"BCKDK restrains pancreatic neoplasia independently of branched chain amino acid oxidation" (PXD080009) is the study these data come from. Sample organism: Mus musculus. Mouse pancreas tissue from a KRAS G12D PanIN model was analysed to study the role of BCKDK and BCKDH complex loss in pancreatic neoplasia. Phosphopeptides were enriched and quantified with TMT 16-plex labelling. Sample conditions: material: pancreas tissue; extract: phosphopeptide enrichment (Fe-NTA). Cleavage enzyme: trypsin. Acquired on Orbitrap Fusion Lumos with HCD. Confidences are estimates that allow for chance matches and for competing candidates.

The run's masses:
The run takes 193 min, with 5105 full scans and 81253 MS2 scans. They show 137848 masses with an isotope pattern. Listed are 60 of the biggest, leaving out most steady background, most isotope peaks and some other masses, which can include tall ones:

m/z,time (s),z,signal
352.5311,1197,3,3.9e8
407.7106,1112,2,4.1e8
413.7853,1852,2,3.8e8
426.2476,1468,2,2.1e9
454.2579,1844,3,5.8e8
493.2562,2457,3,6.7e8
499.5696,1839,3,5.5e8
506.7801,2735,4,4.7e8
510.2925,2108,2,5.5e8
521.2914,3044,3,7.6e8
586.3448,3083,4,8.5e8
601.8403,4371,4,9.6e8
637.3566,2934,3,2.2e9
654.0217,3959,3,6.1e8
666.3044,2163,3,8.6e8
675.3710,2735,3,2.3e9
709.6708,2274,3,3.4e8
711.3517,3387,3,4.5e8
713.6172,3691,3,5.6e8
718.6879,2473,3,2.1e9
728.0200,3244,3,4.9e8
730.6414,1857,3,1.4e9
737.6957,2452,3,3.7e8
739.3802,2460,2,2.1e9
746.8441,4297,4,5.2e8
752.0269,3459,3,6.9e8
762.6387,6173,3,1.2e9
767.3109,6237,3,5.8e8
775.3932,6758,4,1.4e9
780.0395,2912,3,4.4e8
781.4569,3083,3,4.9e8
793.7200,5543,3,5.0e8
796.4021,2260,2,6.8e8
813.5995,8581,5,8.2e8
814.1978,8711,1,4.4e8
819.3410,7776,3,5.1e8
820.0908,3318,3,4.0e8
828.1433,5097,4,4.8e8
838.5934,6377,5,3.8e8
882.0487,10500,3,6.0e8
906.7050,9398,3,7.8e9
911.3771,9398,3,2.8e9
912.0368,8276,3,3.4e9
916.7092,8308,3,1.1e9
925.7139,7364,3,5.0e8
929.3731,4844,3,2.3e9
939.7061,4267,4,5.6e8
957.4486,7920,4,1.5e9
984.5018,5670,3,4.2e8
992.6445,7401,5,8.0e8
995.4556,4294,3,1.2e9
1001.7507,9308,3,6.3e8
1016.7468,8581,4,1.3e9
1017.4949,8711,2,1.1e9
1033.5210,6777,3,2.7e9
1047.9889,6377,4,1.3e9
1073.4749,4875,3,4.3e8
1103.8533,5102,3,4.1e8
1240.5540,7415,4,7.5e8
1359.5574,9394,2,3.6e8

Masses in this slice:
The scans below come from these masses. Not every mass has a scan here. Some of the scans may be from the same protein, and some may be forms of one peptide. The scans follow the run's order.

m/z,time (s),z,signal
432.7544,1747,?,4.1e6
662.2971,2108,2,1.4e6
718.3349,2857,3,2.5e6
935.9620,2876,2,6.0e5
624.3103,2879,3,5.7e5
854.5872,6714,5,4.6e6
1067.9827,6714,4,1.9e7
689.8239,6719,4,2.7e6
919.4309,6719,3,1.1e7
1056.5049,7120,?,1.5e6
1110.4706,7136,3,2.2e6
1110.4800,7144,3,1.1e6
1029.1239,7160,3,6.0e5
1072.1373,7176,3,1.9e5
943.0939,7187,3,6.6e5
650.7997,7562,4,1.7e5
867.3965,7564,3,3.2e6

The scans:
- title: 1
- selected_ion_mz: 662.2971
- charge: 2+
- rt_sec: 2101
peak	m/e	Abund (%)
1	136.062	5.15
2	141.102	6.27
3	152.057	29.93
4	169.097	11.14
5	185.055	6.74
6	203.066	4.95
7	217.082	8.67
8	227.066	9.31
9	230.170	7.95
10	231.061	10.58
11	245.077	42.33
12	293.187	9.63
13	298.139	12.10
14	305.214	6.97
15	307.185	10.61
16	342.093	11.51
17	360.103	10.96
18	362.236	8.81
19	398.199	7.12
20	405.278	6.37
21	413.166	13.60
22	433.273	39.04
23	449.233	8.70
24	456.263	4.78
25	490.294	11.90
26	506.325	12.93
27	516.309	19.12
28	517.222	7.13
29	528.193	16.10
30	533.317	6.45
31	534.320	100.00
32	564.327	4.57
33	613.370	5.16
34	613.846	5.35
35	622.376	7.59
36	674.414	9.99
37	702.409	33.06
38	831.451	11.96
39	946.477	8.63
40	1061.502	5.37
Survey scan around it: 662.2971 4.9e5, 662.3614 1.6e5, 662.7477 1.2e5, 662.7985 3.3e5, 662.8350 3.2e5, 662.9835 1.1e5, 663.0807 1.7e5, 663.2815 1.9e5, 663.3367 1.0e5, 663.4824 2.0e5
Peak labels: [(362.236, "b1 +[+304.2071]-G"), (433.273, "b2 +A"), (534.320, "b3 +T"), (702.409, "b5 +PA"), (831.451, "b6 +E"), (946.477, "b7 +D"), (1061.502, "b8 +D"), (245.077, "y2-H2O"), (360.103, "y3-H2O"), (516.309, "b3-H2O"), (405.278, "a2"), (506.325, "a3"), (674.414, "a5"), (141.102, "PA-CO internal"), (169.097, "PA internal"), (203.066, "DD-CO internal"), (231.061, "DD internal"), (298.139, "PAE internal"), (413.166, "PAED internal"), (528.193, "PAEDD internal"), (305.214, "whole tag")]
Call: [+304.2071]-GATPAEDDED, probability 0.99
Protein: Elongation factor 1-delta (Eef1d, P57776)

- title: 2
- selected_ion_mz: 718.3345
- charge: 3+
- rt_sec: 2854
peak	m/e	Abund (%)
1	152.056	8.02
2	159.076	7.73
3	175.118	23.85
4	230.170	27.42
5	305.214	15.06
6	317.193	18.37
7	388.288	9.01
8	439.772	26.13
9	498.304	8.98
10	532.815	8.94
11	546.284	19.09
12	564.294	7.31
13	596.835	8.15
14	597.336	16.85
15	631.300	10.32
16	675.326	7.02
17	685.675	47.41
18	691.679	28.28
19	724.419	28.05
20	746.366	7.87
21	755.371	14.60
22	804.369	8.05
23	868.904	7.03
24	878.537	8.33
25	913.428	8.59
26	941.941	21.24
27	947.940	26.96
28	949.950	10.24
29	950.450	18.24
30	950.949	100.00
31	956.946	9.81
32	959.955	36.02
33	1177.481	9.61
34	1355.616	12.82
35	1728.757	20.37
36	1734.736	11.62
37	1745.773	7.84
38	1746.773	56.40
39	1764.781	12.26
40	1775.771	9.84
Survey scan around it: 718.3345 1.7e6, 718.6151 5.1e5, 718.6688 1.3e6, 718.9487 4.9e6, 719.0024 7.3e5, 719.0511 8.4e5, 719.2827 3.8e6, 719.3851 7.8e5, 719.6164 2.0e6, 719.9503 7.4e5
Peak labels: [(175.118, "y1 +R"), (317.193, "y3 +AA"), (878.537, "y5 +K[+304.2071]E"), (439.772, "y5++"), (755.371, "y10++"), (746.366, "y10-H2O++"), (546.284, "b3-H3PO4"), (675.326, "b4-H3PO4"), (804.369, "b5-H3PO4"), (1177.481, "b8-H3PO4"), (685.675, "parent-H3PO4+++"), (305.214, "whole tag")]
Call: [+304.2071]-GS[+79.9663]DEEEEDK[+304.2071]EAAR, probability 0.99
Protein: Elongation factor 1-delta (Eef1d, P57776)

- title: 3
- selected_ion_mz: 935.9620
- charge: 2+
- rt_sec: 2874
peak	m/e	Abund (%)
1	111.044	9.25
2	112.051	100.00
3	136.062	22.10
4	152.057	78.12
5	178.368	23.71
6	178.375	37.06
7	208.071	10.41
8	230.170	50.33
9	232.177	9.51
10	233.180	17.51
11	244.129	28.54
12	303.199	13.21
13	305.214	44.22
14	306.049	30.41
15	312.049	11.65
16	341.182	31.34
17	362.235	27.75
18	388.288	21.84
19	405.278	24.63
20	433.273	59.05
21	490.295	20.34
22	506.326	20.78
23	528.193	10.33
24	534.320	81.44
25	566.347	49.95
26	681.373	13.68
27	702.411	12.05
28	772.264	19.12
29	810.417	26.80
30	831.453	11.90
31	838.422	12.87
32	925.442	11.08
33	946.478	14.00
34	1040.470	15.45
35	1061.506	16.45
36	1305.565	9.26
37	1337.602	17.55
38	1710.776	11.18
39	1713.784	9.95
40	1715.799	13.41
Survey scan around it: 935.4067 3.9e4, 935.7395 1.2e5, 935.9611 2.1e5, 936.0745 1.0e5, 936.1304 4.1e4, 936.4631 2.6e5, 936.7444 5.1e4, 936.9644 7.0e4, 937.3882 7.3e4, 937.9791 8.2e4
Compared with scan 1, this peptide measures about 547.33 Da heavier. Recurring here: scan 1's b1, b2, b3, b5, b6, b7 and b8.
Peak labels: [(566.347, "y2 +K[+304.2071]D"), (681.373, "y3 +D"), (810.417, "y4 +E"), (925.442, "y5 +D"), (1040.470, "y6 +D"), (1337.602, "y9 +PAE"), (362.235, "b1 +[+304.2071]-G"), (433.273, "b2 +A"), (534.320, "b3 +T"), (702.411, "b5 +PA"), (831.453, "b6 +E"), (946.478, "b7 +D"), (1061.506, "b8 +D"), (1305.565, "b10 +ED"), (405.278, "a2"), (506.326, "a3"), (341.182, "ATPA internal"), (528.193, "PAEDD internal"), (305.214, "whole tag")]
Call: [+304.2071]-GATPAEDDEDK[+304.2071]D, probability 0.99
Protein: Elongation factor 1-delta (Eef1d, P57776)

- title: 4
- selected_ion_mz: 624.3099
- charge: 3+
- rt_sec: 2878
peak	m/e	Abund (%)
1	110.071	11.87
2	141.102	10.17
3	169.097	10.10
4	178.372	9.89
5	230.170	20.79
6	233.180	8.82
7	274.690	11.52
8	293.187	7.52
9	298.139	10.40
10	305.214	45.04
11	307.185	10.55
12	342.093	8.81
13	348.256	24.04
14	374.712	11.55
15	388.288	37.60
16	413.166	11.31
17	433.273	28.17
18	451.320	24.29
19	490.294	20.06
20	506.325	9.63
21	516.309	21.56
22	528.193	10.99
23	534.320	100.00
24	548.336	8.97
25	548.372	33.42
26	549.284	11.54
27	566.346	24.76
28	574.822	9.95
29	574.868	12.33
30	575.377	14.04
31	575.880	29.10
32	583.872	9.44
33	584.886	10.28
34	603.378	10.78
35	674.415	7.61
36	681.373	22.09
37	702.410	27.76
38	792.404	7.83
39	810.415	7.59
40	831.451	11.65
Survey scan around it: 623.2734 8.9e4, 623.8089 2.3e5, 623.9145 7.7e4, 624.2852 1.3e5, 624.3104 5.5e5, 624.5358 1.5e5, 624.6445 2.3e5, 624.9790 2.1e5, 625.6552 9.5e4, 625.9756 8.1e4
The same neutral mass as scan 3, at another charge and at about the same time. Recurring here: scan 3's b2, b3, b5, b6, y2, y3 and y4.
Peak labels: [(566.346, "y2 +K[+304.2071]D"), (681.373, "y3 +D"), (810.415, "y4 +E"), (433.273, "b2 +[+304.2071]-GA"), (534.320, "b3 +T"), (702.410, "b5 +PA"), (831.451, "b6 +E"), (548.336, "y2-H2O"), (792.404, "y4-H2O"), (516.309, "b3-H2O"), (506.325, "a3"), (674.415, "a5"), (298.139, "PAE internal"), (413.166, "PAED internal"), (528.193, "PAEDD internal"), (305.214, "whole tag")]
Call: [+304.2071]-GATPAEDDEDK[+304.2071]D, probability 0.99
Protein: Elongation factor 1-delta (Eef1d, P57776)

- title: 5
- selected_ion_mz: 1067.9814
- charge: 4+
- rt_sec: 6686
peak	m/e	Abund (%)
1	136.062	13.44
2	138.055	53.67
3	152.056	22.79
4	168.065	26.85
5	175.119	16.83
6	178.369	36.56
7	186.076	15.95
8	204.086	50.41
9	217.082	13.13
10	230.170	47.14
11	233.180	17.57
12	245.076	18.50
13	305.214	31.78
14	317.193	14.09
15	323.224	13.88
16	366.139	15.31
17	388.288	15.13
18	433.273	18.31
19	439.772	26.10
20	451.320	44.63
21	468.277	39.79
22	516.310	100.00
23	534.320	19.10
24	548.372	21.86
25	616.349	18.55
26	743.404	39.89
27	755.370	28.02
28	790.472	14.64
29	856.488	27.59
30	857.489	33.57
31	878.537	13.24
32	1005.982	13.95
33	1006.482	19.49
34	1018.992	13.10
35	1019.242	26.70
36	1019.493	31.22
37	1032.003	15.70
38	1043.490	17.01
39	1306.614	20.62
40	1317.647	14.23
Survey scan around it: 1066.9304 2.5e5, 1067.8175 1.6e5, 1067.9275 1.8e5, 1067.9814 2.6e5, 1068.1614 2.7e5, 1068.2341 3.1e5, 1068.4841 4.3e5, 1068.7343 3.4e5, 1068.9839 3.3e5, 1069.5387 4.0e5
Relative to scan 2, the neutral mass is about 2115.91 Da heavier. Shared peaks include that scan's y1, y3, y5, y5++ and y10++.
Peak labels: [(175.119, "y1 +R"), (317.193, "y3 +AA"), (878.537, "y5 +K[+304.2071]E"), (439.772, "y5++"), (755.370, "y10++"), (1043.490, "y21+++"), (433.273, "b2 +[+304.2071]-GA"), (1005.982, "y15-H3PO4++"), (516.310, "b3-H3PO4"), (1032.003, "b14-H3PO4++"), (305.214, "whole tag"), (1006.482, "y15-H3PO4++ isotope")]
Call: [+304.2071]-GAT[+79.9663]PAEDDEDK[+304.2071]DIDLFGS[+79.9663]DEEEEDK[+304.2071]EAAR, probability 0.90
Protein: Elongation factor 1-delta (Eef1d, P57776)

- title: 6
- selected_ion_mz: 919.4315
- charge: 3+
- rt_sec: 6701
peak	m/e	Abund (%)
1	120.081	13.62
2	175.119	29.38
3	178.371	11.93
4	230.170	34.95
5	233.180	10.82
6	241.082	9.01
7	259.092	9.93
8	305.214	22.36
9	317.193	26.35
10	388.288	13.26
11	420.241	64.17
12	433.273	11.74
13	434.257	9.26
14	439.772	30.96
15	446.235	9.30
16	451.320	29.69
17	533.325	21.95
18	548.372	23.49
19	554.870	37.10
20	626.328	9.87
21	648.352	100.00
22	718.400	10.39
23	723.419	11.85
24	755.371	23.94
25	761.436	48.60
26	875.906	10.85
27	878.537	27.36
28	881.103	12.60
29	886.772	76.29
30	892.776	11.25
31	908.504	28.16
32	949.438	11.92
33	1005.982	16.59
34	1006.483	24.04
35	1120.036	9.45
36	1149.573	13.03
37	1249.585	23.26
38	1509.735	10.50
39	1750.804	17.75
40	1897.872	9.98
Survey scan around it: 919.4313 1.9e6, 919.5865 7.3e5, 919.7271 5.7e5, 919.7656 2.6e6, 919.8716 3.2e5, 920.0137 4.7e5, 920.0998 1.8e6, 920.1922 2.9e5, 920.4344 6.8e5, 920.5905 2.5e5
Against scan 2, this peptide measures about 603.29 Da heavier. Recurring here: scan 2's y1, y3, y5, y5++ and y10++.
Peak labels: [(175.119, "y1 +R"), (317.193, "y3 +AA"), (446.235, "y4 +E"), (878.537, "y5 +K[+304.2071]"), (439.772, "y5++"), (626.328, "y8++ +EED"), (1509.735, "y10 +EE"), (755.371, "y10++"), (420.241, "b1 +[+304.2071]-D"), (533.325, "b2 +I"), (648.352, "b3 +D"), (761.436, "b4 +L"), (908.504, "b5 +F"), (1750.804, "y13-H3PO4"), (875.906, "y13-H3PO4++"), (1897.872, "y14-H3PO4"), (949.438, "y14-H3PO4++"), (1005.982, "y15-H3PO4++"), (1120.036, "y17-H3PO4++"), (1149.573, "b8-H3PO4"), (886.772, "parent-H3PO4+++"), (241.082, "EE-H2O internal"), (259.092, "EE internal"), (120.081, "Imm-F"), (305.214, "whole tag"), (1006.483, "y15-H3PO4++ isotope")]
Call: [+304.2071]-DIDLFGS[+79.9663]DEEEEDK[+304.2071]EAAR, probability 0.99
Protein: Elongation factor 1-delta (Eef1d, P57776)

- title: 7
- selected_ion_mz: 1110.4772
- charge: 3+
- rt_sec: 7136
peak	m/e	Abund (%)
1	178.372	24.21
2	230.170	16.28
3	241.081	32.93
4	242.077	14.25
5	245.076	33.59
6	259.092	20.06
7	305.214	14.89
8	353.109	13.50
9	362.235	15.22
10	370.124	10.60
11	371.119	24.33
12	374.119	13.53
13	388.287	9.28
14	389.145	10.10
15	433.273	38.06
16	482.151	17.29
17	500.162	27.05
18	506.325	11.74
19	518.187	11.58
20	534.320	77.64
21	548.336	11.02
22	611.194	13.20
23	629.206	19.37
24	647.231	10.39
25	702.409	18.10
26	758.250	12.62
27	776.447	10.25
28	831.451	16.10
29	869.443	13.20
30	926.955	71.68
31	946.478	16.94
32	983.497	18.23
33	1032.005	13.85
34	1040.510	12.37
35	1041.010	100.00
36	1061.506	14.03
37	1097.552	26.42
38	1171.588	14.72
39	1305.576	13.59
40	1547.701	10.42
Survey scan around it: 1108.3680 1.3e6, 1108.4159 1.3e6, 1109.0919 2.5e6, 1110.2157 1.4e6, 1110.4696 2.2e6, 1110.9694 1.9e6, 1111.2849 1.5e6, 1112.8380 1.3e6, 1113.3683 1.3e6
Compared with scan 3, this peptide measures about 1458.50 Da heavier. The peaks in common include that scan's b1, b2, b3, b5, b6, b7, b8 and b10.
Peak labels: [(362.235, "b1 +[+304.2071]-G"), (433.273, "b2 +A"), (534.320, "b3 +T"), (702.409, "b5 +PA"), (831.451, "b6 +E"), (946.478, "b7 +D"), (1061.506, "b8 +D"), (1305.576, "b10 +ED"), (869.443, "b11++ +K[+304.2071]"), (926.955, "b12++ +D"), (983.497, "b13++ +I"), (1041.010, "b14++ +D"), (1097.552, "b15++ +L"), (245.076, "y2-H2O"), (374.119, "y3-H2O"), (1032.005, "b14-H2O++"), (506.325, "a3"), (241.081, "EE-H2O internal"), (259.092, "EE internal"), (548.336, "DK[+304.2071] internal"), (776.447, "DK[+304.2071]DI internal"), (305.214, "whole tag")]
Call: [+304.2071]-GATPAEDDEDK[+304.2071]DIDLFGS[+79.9663]DEEEED, probability 0.99
Protein: Elongation factor 1-delta (Eef1d, P57776)

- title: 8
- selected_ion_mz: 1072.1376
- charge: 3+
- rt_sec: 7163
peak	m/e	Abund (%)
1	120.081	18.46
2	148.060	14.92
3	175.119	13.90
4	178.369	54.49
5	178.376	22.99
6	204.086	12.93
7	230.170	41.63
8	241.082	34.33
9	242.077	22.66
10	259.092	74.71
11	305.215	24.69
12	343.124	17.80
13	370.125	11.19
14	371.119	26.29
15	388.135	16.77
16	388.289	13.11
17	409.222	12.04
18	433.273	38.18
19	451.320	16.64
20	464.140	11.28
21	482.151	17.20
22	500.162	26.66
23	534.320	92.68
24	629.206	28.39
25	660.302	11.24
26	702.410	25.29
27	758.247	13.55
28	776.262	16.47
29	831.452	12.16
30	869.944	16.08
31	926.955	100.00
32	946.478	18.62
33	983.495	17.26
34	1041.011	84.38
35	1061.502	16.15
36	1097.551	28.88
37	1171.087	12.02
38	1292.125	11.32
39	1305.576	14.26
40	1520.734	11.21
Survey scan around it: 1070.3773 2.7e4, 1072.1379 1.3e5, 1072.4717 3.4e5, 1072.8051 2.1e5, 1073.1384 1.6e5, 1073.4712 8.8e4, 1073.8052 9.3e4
Relative to scan 7, the neutral mass is about 115.02 Da lighter. Recurring here: that scan's b6, b7, b8, b10, b12++, b13++, b14++ and b15++.
Peak labels: [(148.060, "y1 +E"), (433.273, "b2 +[+304.2071]-GA"), (534.320, "b3 +T"), (702.410, "b5 +PA"), (831.452, "b6 +E"), (946.478, "b7 +D"), (1061.502, "b8 +D"), (1305.576, "b10 +ED"), (926.955, "b12++ +K[+304.2071]D"), (983.495, "b13++ +I"), (1041.011, "b14++ +D"), (1097.551, "b15++ +L"), (1171.087, "b16++ +F"), (259.092, "y2-H2O"), (388.135, "y3-H2O"), (776.262, "y7-H3PO4"), (120.081, "Imm-F"), (305.215, "whole tag")]
Call: [+304.2071]-GATPAEDDEDK[+304.2071]DIDLFGS[+79.9663]DEEEE, probability 0.99
Protein: Elongation factor 1-delta (Eef1d, P57776)

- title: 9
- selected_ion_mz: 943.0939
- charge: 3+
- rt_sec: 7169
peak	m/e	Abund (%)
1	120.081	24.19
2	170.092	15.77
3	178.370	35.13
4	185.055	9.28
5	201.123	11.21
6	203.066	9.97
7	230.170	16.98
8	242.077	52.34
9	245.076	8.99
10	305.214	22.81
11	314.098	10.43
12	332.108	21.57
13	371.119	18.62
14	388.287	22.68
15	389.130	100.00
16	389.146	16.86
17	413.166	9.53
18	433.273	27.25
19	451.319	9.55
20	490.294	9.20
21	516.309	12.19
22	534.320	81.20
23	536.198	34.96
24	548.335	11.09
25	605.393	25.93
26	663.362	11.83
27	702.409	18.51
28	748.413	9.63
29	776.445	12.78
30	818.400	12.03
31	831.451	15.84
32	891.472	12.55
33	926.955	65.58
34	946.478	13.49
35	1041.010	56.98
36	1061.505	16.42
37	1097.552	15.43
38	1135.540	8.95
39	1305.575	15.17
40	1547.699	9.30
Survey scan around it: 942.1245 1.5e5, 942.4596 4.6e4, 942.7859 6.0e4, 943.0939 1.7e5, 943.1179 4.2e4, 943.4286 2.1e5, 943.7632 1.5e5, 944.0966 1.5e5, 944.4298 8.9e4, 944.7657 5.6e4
Against scan 8, this peptide measures about 387.13 Da lighter. The peaks in common include that scan's b5, b6, b7, b8, b10, b12++, b14++ and b15++.
Peak labels: [(433.273, "b2 +[+304.2071]-GA"), (534.320, "b3 +T"), (702.409, "b5 +PA"), (831.451, "b6 +E"), (946.478, "b7 +D"), (1061.505, "b8 +D"), (1305.575, "b10 +ED"), (926.955, "b12++ +K[+304.2071]D"), (1041.010, "b14++ +ID"), (1097.552, "b15++ +L"), (245.076, "y2-H2O"), (332.108, "y3-H3PO4"), (389.130, "y4-H3PO4"), (536.198, "y5-H3PO4"), (516.309, "b3-H2O"), (413.166, "PAED internal"), (548.335, "DK[+304.2071] internal"), (663.362, "DK[+304.2071]D internal"), (776.445, "DK[+304.2071]DI internal"), (120.081, "Imm-F"), (305.214, "whole tag")]
Call: [+304.2071]-GATPAEDDEDK[+304.2071]DIDLFGS[+79.9663]DE, probability 0.99
Protein: Elongation factor 1-delta (Eef1d, P57776)

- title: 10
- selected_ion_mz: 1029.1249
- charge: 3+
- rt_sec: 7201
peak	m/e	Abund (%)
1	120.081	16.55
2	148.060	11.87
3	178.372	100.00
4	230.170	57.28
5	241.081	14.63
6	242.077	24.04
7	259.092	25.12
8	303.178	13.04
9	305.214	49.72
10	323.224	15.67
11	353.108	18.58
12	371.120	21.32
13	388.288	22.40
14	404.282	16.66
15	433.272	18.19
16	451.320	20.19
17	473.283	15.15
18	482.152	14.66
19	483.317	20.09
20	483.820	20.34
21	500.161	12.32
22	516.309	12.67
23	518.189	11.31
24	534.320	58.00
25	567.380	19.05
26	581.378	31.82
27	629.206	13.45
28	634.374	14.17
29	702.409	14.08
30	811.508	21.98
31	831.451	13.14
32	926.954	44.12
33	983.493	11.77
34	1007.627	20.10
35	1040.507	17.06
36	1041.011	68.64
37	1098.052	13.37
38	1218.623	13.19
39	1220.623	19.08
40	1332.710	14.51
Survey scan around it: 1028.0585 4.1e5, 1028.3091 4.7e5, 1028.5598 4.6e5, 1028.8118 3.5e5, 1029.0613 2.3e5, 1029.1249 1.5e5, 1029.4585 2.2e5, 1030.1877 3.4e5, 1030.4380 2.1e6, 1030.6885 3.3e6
Against scan 8, this peptide measures about 129.04 Da lighter. The peaks in common include scan 8's b2, b3, b5, b6, b12++, b13++, b14++ and y1.
Peak labels: [(148.060, "y1 +E"), (433.272, "b2 +[+304.2071]-GA"), (534.320, "b3 +T"), (702.409, "b5 +PA"), (831.451, "b6 +E"), (926.954, "b12++"), (983.493, "b13++ +I"), (1041.011, "b14++ +D"), (259.092, "y2-H2O"), (516.309, "b3-H2O"), (120.081, "Imm-F"), (305.214, "whole tag")]
Call: [+304.2071]-GATPAEDDEDK[+304.2071]DIDLFGS[+79.9663]DEEE, probability 0.90
Protein: Elongation factor 1-delta (Eef1d, P57776)

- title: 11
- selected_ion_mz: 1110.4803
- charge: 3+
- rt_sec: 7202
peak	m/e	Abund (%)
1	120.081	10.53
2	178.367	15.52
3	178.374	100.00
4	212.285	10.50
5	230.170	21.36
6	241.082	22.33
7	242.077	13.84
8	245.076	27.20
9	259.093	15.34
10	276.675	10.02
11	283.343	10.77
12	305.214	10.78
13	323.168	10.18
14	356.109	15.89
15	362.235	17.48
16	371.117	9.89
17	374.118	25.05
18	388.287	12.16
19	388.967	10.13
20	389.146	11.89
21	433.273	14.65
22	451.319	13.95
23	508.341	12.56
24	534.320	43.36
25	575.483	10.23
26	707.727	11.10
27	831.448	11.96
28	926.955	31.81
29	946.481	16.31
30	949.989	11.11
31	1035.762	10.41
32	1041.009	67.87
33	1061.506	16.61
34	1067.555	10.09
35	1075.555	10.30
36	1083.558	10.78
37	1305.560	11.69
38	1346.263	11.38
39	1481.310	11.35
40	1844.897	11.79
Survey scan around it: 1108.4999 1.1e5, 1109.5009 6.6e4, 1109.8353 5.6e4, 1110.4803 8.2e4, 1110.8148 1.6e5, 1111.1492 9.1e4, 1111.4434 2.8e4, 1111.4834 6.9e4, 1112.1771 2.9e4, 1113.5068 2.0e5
The same precursor as scan 7. The peaks in common include scan 7's b1, b2, b3, b6, b7, b8, b12++ and b14++.
Peak labels: [(362.235, "b1 +[+304.2071]-G"), (433.273, "b2 +A"), (534.320, "b3 +T"), (831.448, "b6 +PAE"), (946.481, "b7 +D"), (1061.506, "b8 +D"), (926.955, "b12++"), (1041.009, "b14++ +ID"), (245.076, "y2-H2O"), (374.118, "y3-H2O"), (241.082, "EE-H2O internal"), (259.093, "EE internal"), (120.081, "Imm-F"), (305.214, "whole tag")]
Call: [+304.2071]-GATPAEDDEDK[+304.2071]DIDLFGS[+79.9663]DEEEED, probability 0.90
Protein: Elongation factor 1-delta (Eef1d, P57776)

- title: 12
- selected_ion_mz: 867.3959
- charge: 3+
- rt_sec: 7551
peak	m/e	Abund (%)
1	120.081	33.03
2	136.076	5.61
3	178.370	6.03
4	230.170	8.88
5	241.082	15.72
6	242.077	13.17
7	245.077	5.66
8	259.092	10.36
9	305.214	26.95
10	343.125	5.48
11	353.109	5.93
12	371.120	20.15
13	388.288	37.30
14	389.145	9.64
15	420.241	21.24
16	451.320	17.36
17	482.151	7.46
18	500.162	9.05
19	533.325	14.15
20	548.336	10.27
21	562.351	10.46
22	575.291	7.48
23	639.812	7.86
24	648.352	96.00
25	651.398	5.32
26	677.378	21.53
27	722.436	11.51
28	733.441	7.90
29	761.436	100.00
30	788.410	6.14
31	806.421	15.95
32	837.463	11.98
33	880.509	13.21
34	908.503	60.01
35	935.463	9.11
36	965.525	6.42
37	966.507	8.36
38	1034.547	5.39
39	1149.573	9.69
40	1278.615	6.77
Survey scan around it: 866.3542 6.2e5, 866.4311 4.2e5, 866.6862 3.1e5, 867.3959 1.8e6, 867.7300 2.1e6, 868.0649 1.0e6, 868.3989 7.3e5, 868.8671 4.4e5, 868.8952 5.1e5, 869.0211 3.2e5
Compared with scan 6, this peptide measures about 156.11 Da lighter. Recurring here: that scan's b1, b2, b3, b4 and b5. Moved by the same mass: scan 6's y5 to 722.436 (y4 here).
Peak labels: [(722.436, "y4"), (837.463, "y5 +D"), (966.507, "y6 +E"), (420.241, "b1 +[+304.2071]-D"), (533.325, "b2 +I"), (648.352, "b3 +D"), (761.436, "b4 +L"), (908.503, "b5 +F"), (965.525, "b6 +G"), (1034.547, "b7-H3PO4"), (1149.573, "b8-H3PO4"), (1278.615, "b9-H3PO4"), (733.441, "a4"), (880.509, "a5"), (241.082, "EE-H2O internal"), (245.077, "DE internal"), (259.092, "EE internal"), (548.336, "DK[+304.2071] internal"), (562.351, "K[+304.2071]E internal"), (677.378, "EDK[+304.2071] internal"), (806.421, "EEDK[+304.2071] internal"), (120.081, "Imm-F"), (305.214, "whole tag")]
Call: [+304.2071]-DIDLFGS[+79.9663]DEEEEDK[+304.2071]EAA, probability 0.99
Protein: Elongation factor 1-delta (Eef1d, P57776)

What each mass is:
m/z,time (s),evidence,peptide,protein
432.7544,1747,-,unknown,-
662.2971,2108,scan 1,[+304.2071]-GATPAEDDED,Eef1d
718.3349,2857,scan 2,[+304.2071]-GS[+79.9663]DEEEEDK[+304.2071]EAAR,Eef1d
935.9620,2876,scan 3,[+304.2071]-GATPAEDDEDK[+304.2071]D,Eef1d
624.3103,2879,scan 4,[+304.2071]-GATPAEDDEDK[+304.2071]D,Eef1d
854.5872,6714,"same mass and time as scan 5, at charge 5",[+304.2071]-GAT[+79.9663]PAEDDEDK[+304.2071]DIDLFGS[+79.9663]DEEEEDK[+304.2071]EAAR,Eef1d
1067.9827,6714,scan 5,[+304.2071]-GAT[+79.9663]PAEDDEDK[+304.2071]DIDLFGS[+79.9663]DEEEEDK[+304.2071]EAAR,Eef1d
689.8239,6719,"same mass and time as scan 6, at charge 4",[+304.2071]-DIDLFGS[+79.9663]DEEEEDK[+304.2071]EAAR,Eef1d
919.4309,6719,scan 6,[+304.2071]-DIDLFGS[+79.9663]DEEEEDK[+304.2071]EAAR,Eef1d
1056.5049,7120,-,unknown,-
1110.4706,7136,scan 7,[+304.2071]-GATPAEDDEDK[+304.2071]DIDLFGS[+79.9663]DEEEED,Eef1d
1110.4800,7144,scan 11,[+304.2071]-GATPAEDDEDK[+304.2071]DIDLFGS[+79.9663]DEEEED,Eef1d
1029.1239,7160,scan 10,[+304.2071]-GATPAEDDEDK[+304.2071]DIDLFGS[+79.9663]DEEE,Eef1d
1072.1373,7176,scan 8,[+304.2071]-GATPAEDDEDK[+304.2071]DIDLFGS[+79.9663]DEEEE,Eef1d
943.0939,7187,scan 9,[+304.2071]-GATPAEDDEDK[+304.2071]DIDLFGS[+79.9663]DE,Eef1d
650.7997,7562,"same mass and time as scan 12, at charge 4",[+304.2071]-DIDLFGS[+79.9663]DEEEEDK[+304.2071]EAA,Eef1d
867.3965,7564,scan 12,[+304.2071]-DIDLFGS[+79.9663]DEEEEDK[+304.2071]EAA,Eef1d

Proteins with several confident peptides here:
- Scans 1, 2, 3, 4, 5, 6, 7, 8, 9, 10, 11 and 12: 10 peptides of Elongation factor 1-delta (Eef1d, P57776). These scans cover residues 145-173 of its 281 residues.